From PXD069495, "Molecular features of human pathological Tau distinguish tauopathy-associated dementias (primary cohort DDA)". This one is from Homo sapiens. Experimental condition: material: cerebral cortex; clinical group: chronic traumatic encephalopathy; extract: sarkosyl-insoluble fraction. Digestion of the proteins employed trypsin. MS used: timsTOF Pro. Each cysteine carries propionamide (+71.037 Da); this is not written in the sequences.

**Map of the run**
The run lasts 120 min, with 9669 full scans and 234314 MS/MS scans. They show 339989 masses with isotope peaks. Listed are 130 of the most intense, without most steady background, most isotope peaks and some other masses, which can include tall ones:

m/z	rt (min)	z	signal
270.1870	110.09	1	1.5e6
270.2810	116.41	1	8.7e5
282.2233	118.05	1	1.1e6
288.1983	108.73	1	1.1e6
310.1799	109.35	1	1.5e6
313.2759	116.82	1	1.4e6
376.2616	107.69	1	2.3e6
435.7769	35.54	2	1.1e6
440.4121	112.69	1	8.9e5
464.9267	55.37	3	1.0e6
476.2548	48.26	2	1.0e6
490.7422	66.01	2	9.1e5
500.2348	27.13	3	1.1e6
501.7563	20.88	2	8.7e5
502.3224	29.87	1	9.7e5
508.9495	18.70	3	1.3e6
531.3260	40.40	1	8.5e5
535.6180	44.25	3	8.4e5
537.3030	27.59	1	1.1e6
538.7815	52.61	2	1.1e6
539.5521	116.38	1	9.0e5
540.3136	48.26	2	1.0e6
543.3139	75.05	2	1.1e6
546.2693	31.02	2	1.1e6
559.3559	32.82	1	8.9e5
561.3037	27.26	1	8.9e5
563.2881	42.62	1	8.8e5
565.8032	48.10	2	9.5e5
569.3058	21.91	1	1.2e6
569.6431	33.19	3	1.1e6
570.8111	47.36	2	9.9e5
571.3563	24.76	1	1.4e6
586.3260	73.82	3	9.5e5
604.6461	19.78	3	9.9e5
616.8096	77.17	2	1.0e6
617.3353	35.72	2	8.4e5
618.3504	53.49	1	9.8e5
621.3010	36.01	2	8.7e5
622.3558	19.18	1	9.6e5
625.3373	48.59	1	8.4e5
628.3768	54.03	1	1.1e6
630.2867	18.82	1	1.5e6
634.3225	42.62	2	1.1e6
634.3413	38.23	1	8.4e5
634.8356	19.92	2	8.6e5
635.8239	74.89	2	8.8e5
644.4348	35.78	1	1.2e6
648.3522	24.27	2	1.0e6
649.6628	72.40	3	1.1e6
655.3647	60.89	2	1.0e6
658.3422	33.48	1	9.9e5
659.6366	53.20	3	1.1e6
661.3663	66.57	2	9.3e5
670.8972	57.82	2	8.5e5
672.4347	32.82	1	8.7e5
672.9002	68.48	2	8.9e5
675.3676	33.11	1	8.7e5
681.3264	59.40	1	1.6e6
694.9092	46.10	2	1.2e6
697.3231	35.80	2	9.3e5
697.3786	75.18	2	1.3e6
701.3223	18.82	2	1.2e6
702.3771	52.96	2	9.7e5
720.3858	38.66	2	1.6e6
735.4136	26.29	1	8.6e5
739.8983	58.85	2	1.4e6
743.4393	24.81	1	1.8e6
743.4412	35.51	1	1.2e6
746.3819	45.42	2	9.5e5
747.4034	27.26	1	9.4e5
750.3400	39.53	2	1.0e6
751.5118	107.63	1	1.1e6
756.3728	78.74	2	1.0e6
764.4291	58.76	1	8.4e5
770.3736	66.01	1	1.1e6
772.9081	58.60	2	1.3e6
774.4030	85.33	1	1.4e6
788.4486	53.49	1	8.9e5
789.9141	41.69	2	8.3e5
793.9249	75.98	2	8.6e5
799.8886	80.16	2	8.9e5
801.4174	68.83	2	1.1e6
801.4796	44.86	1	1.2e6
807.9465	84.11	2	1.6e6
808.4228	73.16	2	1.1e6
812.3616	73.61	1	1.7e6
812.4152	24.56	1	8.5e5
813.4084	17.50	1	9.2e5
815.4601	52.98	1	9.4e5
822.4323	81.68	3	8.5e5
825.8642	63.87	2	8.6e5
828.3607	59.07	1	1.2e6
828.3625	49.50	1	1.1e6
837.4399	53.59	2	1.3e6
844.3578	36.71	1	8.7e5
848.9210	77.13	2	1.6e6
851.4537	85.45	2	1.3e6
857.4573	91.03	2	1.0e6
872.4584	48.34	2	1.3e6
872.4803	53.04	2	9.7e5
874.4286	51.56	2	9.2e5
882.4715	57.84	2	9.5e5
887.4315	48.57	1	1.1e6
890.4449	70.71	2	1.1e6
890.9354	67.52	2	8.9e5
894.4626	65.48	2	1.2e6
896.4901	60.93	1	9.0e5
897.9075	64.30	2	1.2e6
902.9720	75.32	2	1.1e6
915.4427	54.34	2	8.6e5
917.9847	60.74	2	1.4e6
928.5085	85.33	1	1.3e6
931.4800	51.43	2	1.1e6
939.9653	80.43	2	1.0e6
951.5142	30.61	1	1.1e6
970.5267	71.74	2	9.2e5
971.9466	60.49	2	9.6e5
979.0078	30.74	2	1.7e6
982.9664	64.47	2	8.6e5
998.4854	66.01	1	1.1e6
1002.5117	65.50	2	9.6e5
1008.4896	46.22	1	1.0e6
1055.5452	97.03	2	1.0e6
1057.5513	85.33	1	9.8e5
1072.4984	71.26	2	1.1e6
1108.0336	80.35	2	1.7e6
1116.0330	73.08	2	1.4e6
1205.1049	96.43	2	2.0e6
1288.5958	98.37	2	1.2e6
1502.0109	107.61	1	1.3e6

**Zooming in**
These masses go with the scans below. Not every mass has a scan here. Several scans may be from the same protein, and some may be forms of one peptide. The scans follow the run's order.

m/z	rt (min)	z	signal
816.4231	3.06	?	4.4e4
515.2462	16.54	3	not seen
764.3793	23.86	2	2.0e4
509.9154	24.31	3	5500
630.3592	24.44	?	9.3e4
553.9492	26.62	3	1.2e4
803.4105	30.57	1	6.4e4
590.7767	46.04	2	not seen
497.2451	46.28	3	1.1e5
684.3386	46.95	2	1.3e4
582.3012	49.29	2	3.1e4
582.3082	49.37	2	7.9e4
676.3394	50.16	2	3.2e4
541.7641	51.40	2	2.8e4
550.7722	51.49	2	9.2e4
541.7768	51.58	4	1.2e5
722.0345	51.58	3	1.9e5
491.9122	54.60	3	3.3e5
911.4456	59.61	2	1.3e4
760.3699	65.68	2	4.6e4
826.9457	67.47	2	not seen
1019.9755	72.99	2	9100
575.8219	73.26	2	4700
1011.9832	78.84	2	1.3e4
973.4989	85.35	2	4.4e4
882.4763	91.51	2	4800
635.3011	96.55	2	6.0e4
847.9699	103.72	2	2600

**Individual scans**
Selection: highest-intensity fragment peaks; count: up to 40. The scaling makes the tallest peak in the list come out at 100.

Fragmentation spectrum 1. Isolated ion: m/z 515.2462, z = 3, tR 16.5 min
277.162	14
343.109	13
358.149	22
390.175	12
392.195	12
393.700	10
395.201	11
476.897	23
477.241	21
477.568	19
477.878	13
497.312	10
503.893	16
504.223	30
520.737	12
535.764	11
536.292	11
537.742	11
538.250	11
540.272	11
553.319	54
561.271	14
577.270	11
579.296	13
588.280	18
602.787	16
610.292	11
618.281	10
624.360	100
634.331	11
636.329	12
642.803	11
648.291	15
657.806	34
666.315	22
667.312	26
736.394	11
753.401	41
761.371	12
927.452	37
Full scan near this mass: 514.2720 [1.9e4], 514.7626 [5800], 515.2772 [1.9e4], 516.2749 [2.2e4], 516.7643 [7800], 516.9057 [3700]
Peak assignments: y5 (553.319) | y5²⁺ (277.162) | y6 (624.360) | y7 (753.401) | y8 (927.452) | y9²⁺ (537.742) | y5-NH3 (536.292) | y11-NH3²⁺ (642.803)
Top hit: NQQVM[Oxidation]CEAGLHAR (90%)
Protein: WD repeat and FYVE domain-containing protein 3 (WDFY3, Q8IZQ1)

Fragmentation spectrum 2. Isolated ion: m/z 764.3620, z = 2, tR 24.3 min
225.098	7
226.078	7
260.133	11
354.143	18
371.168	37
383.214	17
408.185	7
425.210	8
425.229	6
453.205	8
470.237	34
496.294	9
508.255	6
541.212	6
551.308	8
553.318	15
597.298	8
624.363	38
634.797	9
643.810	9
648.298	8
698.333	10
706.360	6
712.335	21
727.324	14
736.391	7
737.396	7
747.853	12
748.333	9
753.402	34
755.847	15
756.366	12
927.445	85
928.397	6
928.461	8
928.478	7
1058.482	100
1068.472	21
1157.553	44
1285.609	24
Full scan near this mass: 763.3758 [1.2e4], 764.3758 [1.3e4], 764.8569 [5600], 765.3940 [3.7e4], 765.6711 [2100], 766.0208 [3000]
Compared with scan 1, the neutral mass is about 16.01 Da lighter. Shared peaks include that scan's y5, y6, y7 and y8.
Peak assignments: y3 (383.214) | y4 (496.294) | y5 (553.318) | y6 (624.363) | y7 (753.402) | y8 (927.445) | y9 (1058.482) | y10 (1157.553) | y11 (1285.609) | b3 (371.168) | b4 (470.237) | y11-NH3²⁺ (634.797) | y12-H2O²⁺ (698.333) | b2-H2O (225.098) | b3-NH3 (354.143) | b4-NH3 (453.205) | parent-NH3²⁺ (755.847)
Top hit: NQQVMCEAGLHAR (99%)
Protein: WD repeat and FYVE domain-containing protein 3 (WDFY3, Q8IZQ1)

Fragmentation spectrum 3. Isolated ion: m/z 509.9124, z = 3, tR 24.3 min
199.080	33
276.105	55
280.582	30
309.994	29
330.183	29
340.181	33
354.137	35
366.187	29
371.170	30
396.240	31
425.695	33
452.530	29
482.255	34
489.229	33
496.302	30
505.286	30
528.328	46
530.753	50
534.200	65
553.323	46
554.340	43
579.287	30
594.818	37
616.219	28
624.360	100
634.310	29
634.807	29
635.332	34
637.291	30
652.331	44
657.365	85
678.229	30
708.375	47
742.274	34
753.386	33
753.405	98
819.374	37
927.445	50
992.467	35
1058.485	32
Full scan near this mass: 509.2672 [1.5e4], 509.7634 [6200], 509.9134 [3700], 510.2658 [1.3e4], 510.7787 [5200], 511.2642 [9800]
The same neutral mass as scan 2, at another charge and at about the same time. Recurring here: that scan's b3, y4, y5, y6, y7, y8 and y9.
Peak assignments: y4 (496.302) | y5 (553.323) | y6 (624.360) | y7 (753.405) | y8 (927.445) | y9 (1058.485) | y10²⁺ (579.287) | b3 (371.170) | y3-NH3 (366.187) | y11-H2O²⁺ (634.310) | y11-NH3²⁺ (634.807)
Top hit: NQQVMCEAGLHAR (99%)
Protein: WD repeat and FYVE domain-containing protein 3 (WDFY3, Q8IZQ1)

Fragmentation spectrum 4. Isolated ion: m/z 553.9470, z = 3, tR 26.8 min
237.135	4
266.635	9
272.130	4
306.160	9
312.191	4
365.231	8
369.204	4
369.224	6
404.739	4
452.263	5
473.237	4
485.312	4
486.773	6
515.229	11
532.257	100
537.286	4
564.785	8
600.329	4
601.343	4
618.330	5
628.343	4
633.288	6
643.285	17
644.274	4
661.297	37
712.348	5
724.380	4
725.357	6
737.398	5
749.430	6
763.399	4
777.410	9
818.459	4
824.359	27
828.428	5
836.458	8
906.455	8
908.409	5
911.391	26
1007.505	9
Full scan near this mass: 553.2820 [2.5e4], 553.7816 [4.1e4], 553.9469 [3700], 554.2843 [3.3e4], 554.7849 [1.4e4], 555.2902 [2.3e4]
Peak assignments: y2 (306.160) | y4 (532.257) | y4²⁺ (266.635) | y5 (661.297) | y6 (824.359) | y7 (911.391) | y12²⁺ (712.348) | b2 (237.135) | b3 (365.231) | b7 (749.430) | b8 (836.458) | b10²⁺ (564.785) | y4-NH3 (515.229) | y5-H2O (643.285) | y5-NH3 (644.274) | b6-H2O (618.330) | b8-H2O (818.459)
Top hit: VHKPSSLSYEPEMR (99%)
Protein: WD repeat and FYVE domain-containing protein 3 (WDFY3, Q8IZQ1)

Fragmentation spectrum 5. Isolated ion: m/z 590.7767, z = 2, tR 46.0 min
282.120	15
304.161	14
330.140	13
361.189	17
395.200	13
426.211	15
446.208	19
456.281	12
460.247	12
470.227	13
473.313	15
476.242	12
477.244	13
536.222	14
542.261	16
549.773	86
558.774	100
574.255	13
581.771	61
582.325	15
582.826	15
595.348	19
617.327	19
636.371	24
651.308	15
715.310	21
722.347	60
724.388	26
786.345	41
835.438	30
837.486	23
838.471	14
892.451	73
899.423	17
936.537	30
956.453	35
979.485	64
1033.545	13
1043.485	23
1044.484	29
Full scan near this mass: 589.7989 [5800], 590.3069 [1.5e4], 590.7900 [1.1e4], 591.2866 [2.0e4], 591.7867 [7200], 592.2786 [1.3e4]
Peak assignments: y2 (304.161) | y5 (715.310) | y6 (786.345) | y7 (899.423) | y8 (956.453) | y9 (1043.485) | b3 (282.120) | b4 (395.200) | y5-CH4SO (651.308) | y6-CH4SO (722.347) | y7-CH4SO (835.438) | y8-CH4SO (892.451) | y9-CH4SO (979.485) | parent-CH4SO²⁺ (558.774) | parent-H2O²⁺ (581.771) | y9 M+1 (1044.484)
Top hit: HSGLAYTM[Oxidation]ER (99%)
Protein: Glutamate dehydrogenase 1, mitochondrial (GLUD1, P00367)

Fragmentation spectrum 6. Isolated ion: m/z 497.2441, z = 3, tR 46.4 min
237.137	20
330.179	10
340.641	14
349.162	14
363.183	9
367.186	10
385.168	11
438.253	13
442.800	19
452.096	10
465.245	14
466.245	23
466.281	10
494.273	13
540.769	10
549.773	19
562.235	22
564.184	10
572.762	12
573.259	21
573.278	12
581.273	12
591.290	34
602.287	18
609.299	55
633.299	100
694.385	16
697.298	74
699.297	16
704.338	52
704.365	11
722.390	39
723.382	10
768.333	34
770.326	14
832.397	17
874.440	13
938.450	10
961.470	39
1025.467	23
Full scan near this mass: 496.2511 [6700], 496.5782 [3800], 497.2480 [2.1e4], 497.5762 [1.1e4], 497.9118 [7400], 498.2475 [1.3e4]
Peak assignments: y5 (697.298) | y6 (768.333) | y8 (938.450) | y9 (1025.467) | b4 (465.245) | b6 (609.299) | b7 (722.390) | y5-CH4SO (633.299) | y5-NH3²⁺ (340.641) | y6-CH4SO (704.338) | y8-CH4SO (874.440) | y9-CH4SO (961.470) | y10-H2O²⁺ (572.762) | y10-NH3²⁺ (573.259) | b6-H2O (591.290) | b7-H2O (704.365) | a7 (694.385)
Top hit: DIVHSGLAYT[Dehydrated]M[Oxidation]ER (25%); or DIVHSGLAYTM[Oxidation]E[Dehydrated]R (15%)
Protein: Glutamate dehydrogenase 1, mitochondrial (GLUD1, P00367), if the peptide is right

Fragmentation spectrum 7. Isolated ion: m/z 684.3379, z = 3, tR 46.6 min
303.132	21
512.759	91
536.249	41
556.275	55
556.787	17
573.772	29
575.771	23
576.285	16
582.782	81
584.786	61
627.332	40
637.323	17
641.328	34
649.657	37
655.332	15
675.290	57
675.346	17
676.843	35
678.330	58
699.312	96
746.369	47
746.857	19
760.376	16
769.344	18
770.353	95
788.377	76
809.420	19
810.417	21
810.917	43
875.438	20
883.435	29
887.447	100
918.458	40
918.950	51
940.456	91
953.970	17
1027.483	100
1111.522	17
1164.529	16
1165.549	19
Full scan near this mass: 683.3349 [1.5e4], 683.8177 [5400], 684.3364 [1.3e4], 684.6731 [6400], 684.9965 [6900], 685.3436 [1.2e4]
Peak assignments: y4 (536.249) | y5 (699.312) | y6 (770.353) | y7 (883.435) | y8 (940.456) | y9 (1027.483) | y10 (1164.529) | y10²⁺ (582.782) | y13²⁺ (746.369) | y14²⁺ (810.417) | y16²⁺ (918.458) | y17²⁺ (953.970) | b4 (303.132) | b7 (675.290) | b8 (788.377) | b9 (887.447) | b10²⁺ (512.759) | b11 (1111.522) | b11²⁺ (556.275) | b12²⁺ (584.786) | b13²⁺ (641.328) | b14²⁺ (676.843) | y10-H2O²⁺ (573.772) | b12-H2O²⁺ (575.771) | parent-H2O³⁺ (678.330)
Top hit: SGASEKDIVHSGLAYTMER (99%)
Protein: Glutamate dehydrogenase 1, mitochondrial (GLUD1, P00367)

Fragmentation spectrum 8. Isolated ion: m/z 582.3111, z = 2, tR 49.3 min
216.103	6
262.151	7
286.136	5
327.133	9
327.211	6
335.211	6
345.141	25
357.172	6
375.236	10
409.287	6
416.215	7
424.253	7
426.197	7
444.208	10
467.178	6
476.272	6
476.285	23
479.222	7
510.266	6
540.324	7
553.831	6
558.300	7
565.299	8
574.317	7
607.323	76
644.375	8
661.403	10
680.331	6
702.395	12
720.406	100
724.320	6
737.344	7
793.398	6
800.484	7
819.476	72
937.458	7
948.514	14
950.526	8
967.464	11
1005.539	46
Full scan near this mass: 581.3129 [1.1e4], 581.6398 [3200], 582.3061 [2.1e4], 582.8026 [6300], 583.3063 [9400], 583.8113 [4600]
Peak assignments: y2 (262.151) | y3 (375.236) | y4 (476.285) | y5 (607.323) | y6 (720.406) | y7 (819.476) | y8 (948.514) | y9 (1005.539) | b4 (345.141) | b5 (444.208) | y6-H2O (702.395) | b4-H2O (327.133) | b5-H2O (426.197) | a5 (416.215)
Top hit: SAGEVLMTISR (99%)
Protein: WD repeat and FYVE domain-containing protein 3 (WDFY3, Q8IZQ1)

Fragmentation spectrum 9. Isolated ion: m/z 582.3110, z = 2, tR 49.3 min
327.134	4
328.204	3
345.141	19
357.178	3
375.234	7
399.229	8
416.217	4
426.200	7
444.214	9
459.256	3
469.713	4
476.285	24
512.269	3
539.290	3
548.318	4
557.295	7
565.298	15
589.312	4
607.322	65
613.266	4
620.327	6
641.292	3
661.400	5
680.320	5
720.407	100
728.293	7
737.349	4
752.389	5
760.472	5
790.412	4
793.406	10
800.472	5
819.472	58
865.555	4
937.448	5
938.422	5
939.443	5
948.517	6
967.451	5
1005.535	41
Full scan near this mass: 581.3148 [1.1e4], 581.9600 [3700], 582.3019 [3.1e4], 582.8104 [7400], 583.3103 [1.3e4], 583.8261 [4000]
Same precursor as scan 8 and at about the same time. The peaks in common include scan 8's b5, y3, y4, y5, y6, y7, y8 and y9.
Peak assignments: y3 (375.234) | y4 (476.285) | y5 (607.322) | y6 (720.407) | y7 (819.472) | y8 (948.517) | y9 (1005.535) | b4 (345.141) | b5 (444.214) | b6 (557.295) | y4-NH3 (459.256) | y5-H2O (589.312) | b4-H2O (327.134) | b5-H2O (426.200) | b6-H2O (539.290) | internal AGEV (357.178)
Top hit: SAGEVLMTISR (99%)
Protein: WD repeat and FYVE domain-containing protein 3 (WDFY3, Q8IZQ1)

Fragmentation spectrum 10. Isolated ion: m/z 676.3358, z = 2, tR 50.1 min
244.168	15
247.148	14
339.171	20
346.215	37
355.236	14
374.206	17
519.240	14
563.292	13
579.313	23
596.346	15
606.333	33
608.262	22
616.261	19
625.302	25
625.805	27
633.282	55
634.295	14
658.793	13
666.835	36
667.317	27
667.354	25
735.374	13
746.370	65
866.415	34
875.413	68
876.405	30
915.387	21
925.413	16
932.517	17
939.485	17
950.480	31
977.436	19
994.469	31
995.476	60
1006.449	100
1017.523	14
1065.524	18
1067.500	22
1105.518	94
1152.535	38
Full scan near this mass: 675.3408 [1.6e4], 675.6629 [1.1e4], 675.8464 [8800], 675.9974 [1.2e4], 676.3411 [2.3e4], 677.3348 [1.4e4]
Peak assignments: y4 (519.240) | y5 (633.282) | y6 (746.370) | y7 (875.413) | y8 (1006.449) | y9 (1105.518) | b2 (247.148) | b3 (346.215) | y5-NH3 (616.261) | parent-H2O²⁺ (667.317)
Top hit: FVVMEINNEEK (99%)
Protein: WD repeat and FYVE domain-containing protein 3 (WDFY3, Q8IZQ1)

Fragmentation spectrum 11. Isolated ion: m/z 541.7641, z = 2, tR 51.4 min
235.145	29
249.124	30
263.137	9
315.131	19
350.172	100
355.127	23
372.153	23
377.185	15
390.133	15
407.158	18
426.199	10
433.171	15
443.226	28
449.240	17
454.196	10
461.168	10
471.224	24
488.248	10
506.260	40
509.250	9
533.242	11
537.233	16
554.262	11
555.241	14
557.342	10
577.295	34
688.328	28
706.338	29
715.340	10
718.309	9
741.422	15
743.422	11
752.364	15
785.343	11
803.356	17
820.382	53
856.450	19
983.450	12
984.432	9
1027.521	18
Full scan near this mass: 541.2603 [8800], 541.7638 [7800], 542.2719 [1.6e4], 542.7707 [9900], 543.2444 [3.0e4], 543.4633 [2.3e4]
Peak assignments: y2 (249.124) | y3 (350.172) | y4 (449.240) | y5 (506.260) | y6 (577.295) | y7 (706.338) | y8 (820.382) | y9 (983.450) | b2 (263.137) | b3 (377.185) | y5-H2O (488.248) | y7-H2O (688.328) | y8-NH3 (803.356) | b7-H2O (715.340) | a2 (235.145) | parent-NH3²⁺ (533.242) | internal NEA (315.131) | internal NEAG (372.153) | internal YNE (407.158)
Top hit: VYNEAGVTFT[Dehydrated] (50%); or VYNEAGVT[Dehydrated]FT (35%)
Protein: Glutamate dehydrogenase 1, mitochondrial (GLUD1, P00367), if the peptide is right

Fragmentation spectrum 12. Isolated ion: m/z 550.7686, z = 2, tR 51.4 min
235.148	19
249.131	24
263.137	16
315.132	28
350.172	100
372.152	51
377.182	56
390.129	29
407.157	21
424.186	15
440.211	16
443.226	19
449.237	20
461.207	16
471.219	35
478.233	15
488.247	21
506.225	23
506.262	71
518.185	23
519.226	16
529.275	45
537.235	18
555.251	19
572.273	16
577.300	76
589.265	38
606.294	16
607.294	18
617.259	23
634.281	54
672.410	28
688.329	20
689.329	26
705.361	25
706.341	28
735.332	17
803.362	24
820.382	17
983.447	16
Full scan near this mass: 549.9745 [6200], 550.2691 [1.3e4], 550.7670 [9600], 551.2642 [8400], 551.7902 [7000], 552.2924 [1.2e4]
Peak assignments: b2 (263.137) | b3 (377.182) | b4 (506.225) | b6 (634.281) | y3-H2O (350.172) | y4-H2O (449.237) | y5-H2O (506.262) | y6-H2O (577.300) | y7-H2O (706.341) | y8-H2O (820.382) | y9-H2O (983.447) | b6-NH3 (617.259) | a2 (235.148) | a4 (478.233) | internal NEA (315.132) | internal NEAG (372.152) | internal YNE (407.157)
Top hit: VYNEAGVTFT (90%)
Protein: Glutamate dehydrogenase 1, mitochondrial (GLUD1, P00367)

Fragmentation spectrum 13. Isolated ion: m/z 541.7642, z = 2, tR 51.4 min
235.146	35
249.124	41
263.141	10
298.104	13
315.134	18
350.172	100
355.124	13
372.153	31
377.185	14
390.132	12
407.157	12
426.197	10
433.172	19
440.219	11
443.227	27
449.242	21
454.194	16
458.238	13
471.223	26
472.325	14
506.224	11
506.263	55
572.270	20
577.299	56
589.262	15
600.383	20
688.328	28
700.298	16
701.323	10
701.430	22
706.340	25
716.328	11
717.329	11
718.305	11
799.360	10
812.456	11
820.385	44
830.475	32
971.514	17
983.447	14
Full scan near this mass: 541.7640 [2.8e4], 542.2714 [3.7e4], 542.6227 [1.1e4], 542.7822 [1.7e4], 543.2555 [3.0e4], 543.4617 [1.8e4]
Peak assignments: y3 (350.172) | y4 (449.242) | y5 (506.263) | y6 (577.299) | y7 (706.340) | y8 (820.385) | y9 (983.447) | b2 (263.141) | b3 (377.185) | b4 (506.224) | y2-H2O (249.124) | y7-H2O (688.328) | b7-NH3 (716.328) | b8-NH3 (799.360) | a2 (235.146) | internal NEAG (372.153) | internal YNE (407.157)
Top hit: VYNEAGVT[Dehydrated]FT (50%); or VYNEAGVTFT[Dehydrated] (40%)
Protein: Glutamate dehydrogenase 1, mitochondrial (GLUD1, P00367)

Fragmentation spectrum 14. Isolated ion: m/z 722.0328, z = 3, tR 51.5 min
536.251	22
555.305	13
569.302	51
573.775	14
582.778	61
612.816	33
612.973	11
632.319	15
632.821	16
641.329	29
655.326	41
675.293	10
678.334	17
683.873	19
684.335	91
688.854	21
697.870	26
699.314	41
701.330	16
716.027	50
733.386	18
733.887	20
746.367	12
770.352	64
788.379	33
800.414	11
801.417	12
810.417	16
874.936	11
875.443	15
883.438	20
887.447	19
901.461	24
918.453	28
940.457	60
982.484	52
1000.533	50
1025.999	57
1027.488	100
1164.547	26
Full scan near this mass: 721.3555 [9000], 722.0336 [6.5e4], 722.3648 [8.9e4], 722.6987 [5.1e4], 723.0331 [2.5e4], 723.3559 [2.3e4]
Against scan 7, the neutral mass is about 113.08 Da heavier. Recurring here: that scan's y7, y8, y9, y10, y10²⁺, y13²⁺, y14²⁺ and y16²⁺. Shifted by that mass, divided by the ion's charge: that scan's b7 to 788.379 (b8 here), b8 to 901.461 (b9 here), b9 to 1000.533 (b10 here), b10²⁺ to 569.302 (b11²⁺ here), b11²⁺ to 612.816 (b12²⁺ here).
Peak assignments: y4 (536.251) | y5 (699.314) | y6 (770.352) | y7 (883.438) | y8 (940.457) | y9 (1027.488) | y10 (1164.547) | y10²⁺ (582.778) | y12²⁺ (688.854) | y13²⁺ (746.367) | y14²⁺ (810.417) | y15²⁺ (874.936) | y16²⁺ (918.453) | y18²⁺ (982.484) | y18³⁺ (655.326) | y19²⁺ (1025.999) | y19³⁺ (684.335) | b8 (788.379) | b9 (901.461) | b10 (1000.533) | b11²⁺ (569.302) | b12²⁺ (612.816) | b13²⁺ (641.329) | b14²⁺ (697.870) | b15²⁺ (733.386) | y10-H2O²⁺ (573.775) | y14-H2O²⁺ (801.417) | parent-H2O³⁺ (716.027) | b15²⁺ M+1 (733.887) | y15²⁺ M+1 (875.443)
Top hit: ISGASEKDIVHSGLAYTMER (99%)
Protein: Glutamate dehydrogenase 1, mitochondrial (GLUD1, P00367)

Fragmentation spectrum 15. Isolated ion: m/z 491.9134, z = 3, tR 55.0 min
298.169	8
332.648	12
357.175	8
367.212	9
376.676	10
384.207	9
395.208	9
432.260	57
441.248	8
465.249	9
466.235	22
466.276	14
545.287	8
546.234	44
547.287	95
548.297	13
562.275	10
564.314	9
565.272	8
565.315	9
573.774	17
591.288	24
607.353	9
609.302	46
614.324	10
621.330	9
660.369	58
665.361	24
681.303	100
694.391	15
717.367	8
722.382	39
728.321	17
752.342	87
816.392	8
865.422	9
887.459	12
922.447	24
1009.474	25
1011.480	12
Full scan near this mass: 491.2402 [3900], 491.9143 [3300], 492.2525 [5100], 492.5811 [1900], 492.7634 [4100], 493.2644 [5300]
Peak assignments: y5 (681.303) | y6 (752.342) | y6²⁺ (376.676) | y7 (865.422) | y8 (922.447) | y9 (1009.474) | y10²⁺ (573.774) | b4 (465.249) | b6 (609.302) | b7 (722.382) | b6-H2O (591.288) | a7 (694.391) | internal HSGL (395.208)
Top hit: DIVHSGLAYT[Dehydrated]MER (55%); or DIVHSGLAYTME[Dehydrated]R (30%)
Protein: Glutamate dehydrogenase 1, mitochondrial (GLUD1, P00367)

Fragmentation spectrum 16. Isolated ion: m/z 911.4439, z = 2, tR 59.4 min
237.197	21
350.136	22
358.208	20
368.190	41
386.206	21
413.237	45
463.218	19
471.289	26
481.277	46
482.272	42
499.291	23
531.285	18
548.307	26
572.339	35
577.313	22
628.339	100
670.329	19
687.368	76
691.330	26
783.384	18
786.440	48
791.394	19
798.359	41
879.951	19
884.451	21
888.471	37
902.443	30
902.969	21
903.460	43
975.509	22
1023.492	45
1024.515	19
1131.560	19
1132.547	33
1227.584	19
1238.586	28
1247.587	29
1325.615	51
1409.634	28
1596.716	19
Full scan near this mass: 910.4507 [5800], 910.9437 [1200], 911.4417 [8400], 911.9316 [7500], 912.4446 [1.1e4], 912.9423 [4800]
Peak assignments: y3 (358.208) | y5 (572.339) | y6 (687.368) | y7 (786.440) | y10 (1131.560) | y12 (1409.634) | y14²⁺ (798.359) | b4 (413.237) | b6 (691.330) | y6-NH3 (670.329) | parent-H2O²⁺ (902.443) | internal ADY (350.136) | internal LADY (463.218)
Top hit: ILADYDSEEVDLTNPK (90%)
Protein: WD repeat and FYVE domain-containing protein 3 (WDFY3, Q8IZQ1)

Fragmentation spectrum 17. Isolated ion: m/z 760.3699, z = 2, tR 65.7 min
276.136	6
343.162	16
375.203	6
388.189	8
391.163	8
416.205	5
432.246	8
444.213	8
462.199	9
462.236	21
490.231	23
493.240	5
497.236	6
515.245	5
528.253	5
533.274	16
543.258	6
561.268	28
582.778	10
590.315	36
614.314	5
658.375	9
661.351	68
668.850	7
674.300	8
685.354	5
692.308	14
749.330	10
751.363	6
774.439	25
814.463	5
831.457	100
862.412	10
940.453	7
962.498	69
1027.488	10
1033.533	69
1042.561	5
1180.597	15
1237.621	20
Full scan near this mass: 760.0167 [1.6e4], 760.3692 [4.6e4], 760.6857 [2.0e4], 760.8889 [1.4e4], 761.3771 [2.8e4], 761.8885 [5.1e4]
Peak assignments: nothing assigned
Top hit: no reliable match

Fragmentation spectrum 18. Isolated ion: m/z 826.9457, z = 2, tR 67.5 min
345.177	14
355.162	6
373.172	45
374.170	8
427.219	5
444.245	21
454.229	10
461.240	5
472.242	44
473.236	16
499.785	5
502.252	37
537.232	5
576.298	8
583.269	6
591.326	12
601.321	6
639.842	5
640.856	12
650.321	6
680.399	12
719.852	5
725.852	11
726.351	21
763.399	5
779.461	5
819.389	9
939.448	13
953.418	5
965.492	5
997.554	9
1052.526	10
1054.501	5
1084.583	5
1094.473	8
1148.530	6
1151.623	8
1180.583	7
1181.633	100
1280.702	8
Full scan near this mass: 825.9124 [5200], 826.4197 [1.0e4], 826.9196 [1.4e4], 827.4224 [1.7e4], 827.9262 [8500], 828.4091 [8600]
Peak assignments: y4 (502.252) | y5 (601.321) | y9 (997.554) | y10 (1084.583) | y11 (1181.633) | y11²⁺ (591.326) | y12 (1280.702) | y12²⁺ (640.856) | b4 (373.172) | b5 (472.242) | b12 (1151.623) | b4-H2O (355.162) | b5-H2O (454.229) | a4 (345.177) | a5 (444.245)
Top hit: SEGVVPSPVSLVPEEK (90%)
Protein: WD repeat and FYVE domain-containing protein 3 (WDFY3, Q8IZQ1)

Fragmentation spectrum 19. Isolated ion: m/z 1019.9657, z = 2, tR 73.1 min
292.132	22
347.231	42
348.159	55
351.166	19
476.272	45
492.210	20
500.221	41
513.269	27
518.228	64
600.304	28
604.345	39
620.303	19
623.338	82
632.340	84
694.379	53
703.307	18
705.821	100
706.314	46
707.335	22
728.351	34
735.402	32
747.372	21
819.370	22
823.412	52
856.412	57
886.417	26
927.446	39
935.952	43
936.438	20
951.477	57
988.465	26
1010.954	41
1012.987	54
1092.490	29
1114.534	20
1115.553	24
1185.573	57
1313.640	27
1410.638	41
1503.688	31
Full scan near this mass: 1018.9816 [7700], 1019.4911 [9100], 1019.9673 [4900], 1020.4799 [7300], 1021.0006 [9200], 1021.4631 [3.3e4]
Peak assignments: y6 (747.372) | y9 (1092.490) | y12 (1503.688) | b3 (348.159) | b7 (819.370) | b5-H2O (518.228) | parent-H2O²⁺ (1010.954)
Top hit: SM[Oxidation]LTSPWQSEEEGSWLR (90%)
Protein: WD repeat and FYVE domain-containing protein 3 (WDFY3, Q8IZQ1)

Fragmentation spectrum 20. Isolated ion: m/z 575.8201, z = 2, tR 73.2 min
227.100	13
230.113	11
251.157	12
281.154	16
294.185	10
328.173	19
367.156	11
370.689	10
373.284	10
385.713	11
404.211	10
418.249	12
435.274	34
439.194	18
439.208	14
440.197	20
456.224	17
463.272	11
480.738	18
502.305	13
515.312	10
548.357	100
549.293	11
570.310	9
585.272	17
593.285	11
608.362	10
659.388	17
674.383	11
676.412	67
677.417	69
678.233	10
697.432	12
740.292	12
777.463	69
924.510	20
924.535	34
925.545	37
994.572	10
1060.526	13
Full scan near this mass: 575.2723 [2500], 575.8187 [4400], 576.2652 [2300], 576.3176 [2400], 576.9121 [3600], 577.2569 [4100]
Peak assignments: y3 (435.274) | y4 (548.357) | y5 (676.412) | y6 (777.463) | y7 (924.535) | b2 (227.100) | y3-NH3 (418.249) | y5-NH3 (659.388) | b5-H2O (585.272) | internal TQ (230.113) | internal QIFL (502.305) | y7 M+1 (925.545)
Top hit: EPFTQIFLR (99%)
Protein: WD repeat and FYVE domain-containing protein 3 (WDFY3, Q8IZQ1)

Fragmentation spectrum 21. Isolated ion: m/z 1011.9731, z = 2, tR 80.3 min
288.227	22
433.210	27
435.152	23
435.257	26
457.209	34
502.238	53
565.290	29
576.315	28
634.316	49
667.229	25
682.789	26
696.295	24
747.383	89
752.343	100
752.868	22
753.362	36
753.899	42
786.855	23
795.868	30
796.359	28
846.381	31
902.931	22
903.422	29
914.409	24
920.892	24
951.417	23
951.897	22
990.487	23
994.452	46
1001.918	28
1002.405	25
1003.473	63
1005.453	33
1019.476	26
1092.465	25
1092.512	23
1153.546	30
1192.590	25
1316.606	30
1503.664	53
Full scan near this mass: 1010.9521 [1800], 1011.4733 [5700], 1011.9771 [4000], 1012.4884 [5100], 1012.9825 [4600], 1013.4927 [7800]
Compared with scan 19, this peptide measures about 15.99 Da lighter. Recurring here: scan 19's y6, y9 and y12.
Peak assignments: y6 (747.383) | y8 (1005.453) | y9 (1092.512) | y12 (1503.664) | y12²⁺ (752.343) | y13²⁺ (795.868) | y14²⁺ (846.381) | y15²⁺ (902.931) | b4 (433.210) | y13-H2O²⁺ (786.855) | b5-H2O (502.238) | b8-NH3 (914.409)
Top hit: SMLTSPWQSEEEGSWLR (90%)
Protein: WD repeat and FYVE domain-containing protein 3 (WDFY3, Q8IZQ1)

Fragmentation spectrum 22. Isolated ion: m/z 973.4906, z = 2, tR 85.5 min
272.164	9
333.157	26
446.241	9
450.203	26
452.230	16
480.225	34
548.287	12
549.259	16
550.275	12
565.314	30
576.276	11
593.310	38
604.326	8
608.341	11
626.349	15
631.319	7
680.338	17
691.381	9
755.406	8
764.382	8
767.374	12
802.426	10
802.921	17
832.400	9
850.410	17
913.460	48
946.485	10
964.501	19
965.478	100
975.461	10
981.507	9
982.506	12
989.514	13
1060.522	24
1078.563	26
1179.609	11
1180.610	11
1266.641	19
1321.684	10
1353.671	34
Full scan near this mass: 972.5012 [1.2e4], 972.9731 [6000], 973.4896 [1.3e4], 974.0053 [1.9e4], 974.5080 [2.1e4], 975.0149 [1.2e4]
Peak assignments: y3 (450.203) | y8 (965.478) | y11 (1266.641) | y12 (1353.671) | b3 (333.157) | b4 (480.225) | b5 (593.310) | b6 (680.338) | b7 (767.374) | b9 (981.507) | b10 (1078.563) | b11 (1179.609) | b8-H2O (850.410) | a4 (452.230) | a5 (565.314) | internal GQFI (446.241) | b11 M+1 (1180.610)
Top hit: FGQFISSTLPTFAVCEK (99%)
Protein: WD repeat and FYVE domain-containing protein 3 (WDFY3, Q8IZQ1)

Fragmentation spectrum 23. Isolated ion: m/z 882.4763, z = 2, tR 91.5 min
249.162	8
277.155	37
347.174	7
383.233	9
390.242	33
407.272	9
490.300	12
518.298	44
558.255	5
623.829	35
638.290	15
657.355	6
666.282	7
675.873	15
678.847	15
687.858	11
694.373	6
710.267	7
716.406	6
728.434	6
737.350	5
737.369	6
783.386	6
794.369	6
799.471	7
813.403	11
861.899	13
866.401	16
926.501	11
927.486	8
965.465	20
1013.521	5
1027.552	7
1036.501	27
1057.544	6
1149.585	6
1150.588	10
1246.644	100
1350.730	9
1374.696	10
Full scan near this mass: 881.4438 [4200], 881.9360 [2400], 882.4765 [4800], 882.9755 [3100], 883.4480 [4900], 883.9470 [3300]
Peak assignments: y3 (347.174) | y6 (638.290) | y7 (737.350) | y8 (866.401) | y9 (965.465) | y10 (1036.501) | y11 (1149.585) | y12 (1246.644) | y12²⁺ (623.829) | y13 (1374.696) | y13²⁺ (687.858) | b2 (277.155) | b3 (390.242) | b4 (518.298) | b6 (728.434) | b7 (799.471) | y13-H2O²⁺ (678.847) | a2 (249.162) | a4 (490.300)
Top hit: YLLQPIAVEVFSGDGR (99%)
Protein: WD repeat and FYVE domain-containing protein 3 (WDFY3, Q8IZQ1)

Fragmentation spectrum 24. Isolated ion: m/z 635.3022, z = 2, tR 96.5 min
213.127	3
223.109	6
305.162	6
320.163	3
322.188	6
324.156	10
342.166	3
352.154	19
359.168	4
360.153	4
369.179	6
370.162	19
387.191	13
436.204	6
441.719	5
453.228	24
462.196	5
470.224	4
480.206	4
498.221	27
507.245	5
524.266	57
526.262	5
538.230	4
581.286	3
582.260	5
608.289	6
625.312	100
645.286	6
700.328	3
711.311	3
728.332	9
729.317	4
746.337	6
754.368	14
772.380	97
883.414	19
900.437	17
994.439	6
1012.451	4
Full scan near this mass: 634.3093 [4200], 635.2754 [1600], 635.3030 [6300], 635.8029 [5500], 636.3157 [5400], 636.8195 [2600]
Peak assignments: nothing assigned
Top hit: unassigned

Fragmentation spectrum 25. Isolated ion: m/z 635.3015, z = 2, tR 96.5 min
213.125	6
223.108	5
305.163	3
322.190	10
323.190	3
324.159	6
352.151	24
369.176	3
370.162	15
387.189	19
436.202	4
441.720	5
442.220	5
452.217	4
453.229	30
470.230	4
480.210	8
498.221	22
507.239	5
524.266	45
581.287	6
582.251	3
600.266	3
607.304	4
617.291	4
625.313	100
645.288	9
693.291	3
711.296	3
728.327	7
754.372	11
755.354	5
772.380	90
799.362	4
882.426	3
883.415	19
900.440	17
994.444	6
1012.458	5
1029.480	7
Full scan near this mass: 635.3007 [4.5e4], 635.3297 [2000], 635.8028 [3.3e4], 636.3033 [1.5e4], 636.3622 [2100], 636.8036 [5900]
Peak assignments: y3 (387.189) | y6 (772.380) | y7 (900.440) | b4 (498.221) | b6 (755.354) | b7 (883.415) | b8 (1012.458) | y3-H2O (369.176) | y3-NH3 (370.162) | y6-H2O (754.372) | y7-H2O (882.426) | y7-H2O²⁺ (441.720) | b4-H2O (480.210) | b8-H2O (994.444) | y7-H2O²⁺ M+1 (442.220)
Top hit: HMTQKEQEE[Dehydrated]K (65%); or HMTQKEQE[Dehydrated]EK (20%)
Protein: WD repeat and FYVE domain-containing protein 3 (WDFY3, Q8IZQ1)

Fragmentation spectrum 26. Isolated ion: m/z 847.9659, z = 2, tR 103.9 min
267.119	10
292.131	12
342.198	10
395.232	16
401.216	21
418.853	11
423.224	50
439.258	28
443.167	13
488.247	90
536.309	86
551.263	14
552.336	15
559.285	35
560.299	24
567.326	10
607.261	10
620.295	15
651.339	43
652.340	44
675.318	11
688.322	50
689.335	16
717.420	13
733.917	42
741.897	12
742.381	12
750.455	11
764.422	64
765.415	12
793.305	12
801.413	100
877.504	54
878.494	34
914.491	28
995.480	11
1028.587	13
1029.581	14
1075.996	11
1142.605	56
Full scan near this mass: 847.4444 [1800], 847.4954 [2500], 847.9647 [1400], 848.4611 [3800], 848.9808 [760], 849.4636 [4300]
Peak assignments: y3 (401.216) | y4 (488.247) | y5 (559.285) | y6 (688.322) | y7 (801.413) | y8 (914.491) | y10 (1142.605) | b4-NH3 (423.224) | b5-NH3 (536.309) | b6-NH3 (651.339) | b7-NH3 (764.422) | b8-NH3 (877.504) | internal PLID (439.258)
Top hit: QTPLIDLLLEASPER (99%)
Protein: WD repeat and FYVE domain-containing protein 3 (WDFY3, Q8IZQ1)

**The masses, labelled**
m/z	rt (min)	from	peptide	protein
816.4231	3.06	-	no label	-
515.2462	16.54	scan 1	NQQVM[Oxidation]CEAGLHAR	WDFY3
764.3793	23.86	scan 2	NQQVMCEAGLHAR	WDFY3
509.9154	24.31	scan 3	NQQVMCEAGLHAR	WDFY3
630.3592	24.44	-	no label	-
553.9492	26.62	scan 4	VHKPSSLSYEPEMR	WDFY3
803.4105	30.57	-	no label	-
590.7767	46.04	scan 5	HSGLAYTM[Oxidation]ER	GLUD1
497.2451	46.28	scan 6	DIVHSGLAYT[Dehydrated]M[Oxidation]ER (only a guess)	GLUD1, if the peptide is right
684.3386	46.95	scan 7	SGASEKDIVHSGLAYTMER	GLUD1
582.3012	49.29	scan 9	SAGEVLMTISR	WDFY3
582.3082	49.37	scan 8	SAGEVLMTISR	WDFY3
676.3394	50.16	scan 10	FVVMEINNEEK	WDFY3
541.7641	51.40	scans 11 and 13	VYNEAGVTFT[Dehydrated] (only a guess)	GLUD1, if the peptide is right
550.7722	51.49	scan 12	VYNEAGVTFT	GLUD1
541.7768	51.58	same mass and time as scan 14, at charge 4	ISGASEKDIVHSGLAYTMER	GLUD1
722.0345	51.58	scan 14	ISGASEKDIVHSGLAYTMER	GLUD1
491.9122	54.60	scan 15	DIVHSGLAYT[Dehydrated]MER (site uncertain)	GLUD1
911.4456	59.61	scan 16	ILADYDSEEVDLTNPK	WDFY3
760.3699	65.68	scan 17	no label	-
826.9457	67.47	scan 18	SEGVVPSPVSLVPEEK	WDFY3
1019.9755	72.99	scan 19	SM[Oxidation]LTSPWQSEEEGSWLR	WDFY3
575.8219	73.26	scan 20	EPFTQIFLR	WDFY3
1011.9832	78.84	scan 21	SMLTSPWQSEEEGSWLR	WDFY3
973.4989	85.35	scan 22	FGQFISSTLPTFAVCEK	WDFY3
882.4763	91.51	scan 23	YLLQPIAVEVFSGDGR	WDFY3
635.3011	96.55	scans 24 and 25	HMTQKEQEE[Dehydrated]K (site uncertain)	WDFY3
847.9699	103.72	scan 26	QTPLIDLLLEASPER	WDFY3

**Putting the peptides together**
- Scans 1, 2, 3, 4, 8, 9, 10, 16, 18, 19, 20, 21, 22, 23, 25 and 26: 12 peptides of WD repeat and FYVE domain-containing protein 3 (WDFY3, Q8IZQ1). These scans cover residues 41-50, 234-244, 891-903, 965-978, 1306-1321, 1586-1613, 1849-1865, 1982-1996, 2622-2637, 2732-2747 and 2804-2812 of its 3526 residues.
- Scans 5, 7, 12, 13, 14 and 15: 5 peptides of Glutamate dehydrogenase 1, mitochondrial (GLUD1, P00367). These scans cover residues 497-516 and 549-558 of its 558 residues. Scans 6 and 11 may belong here too.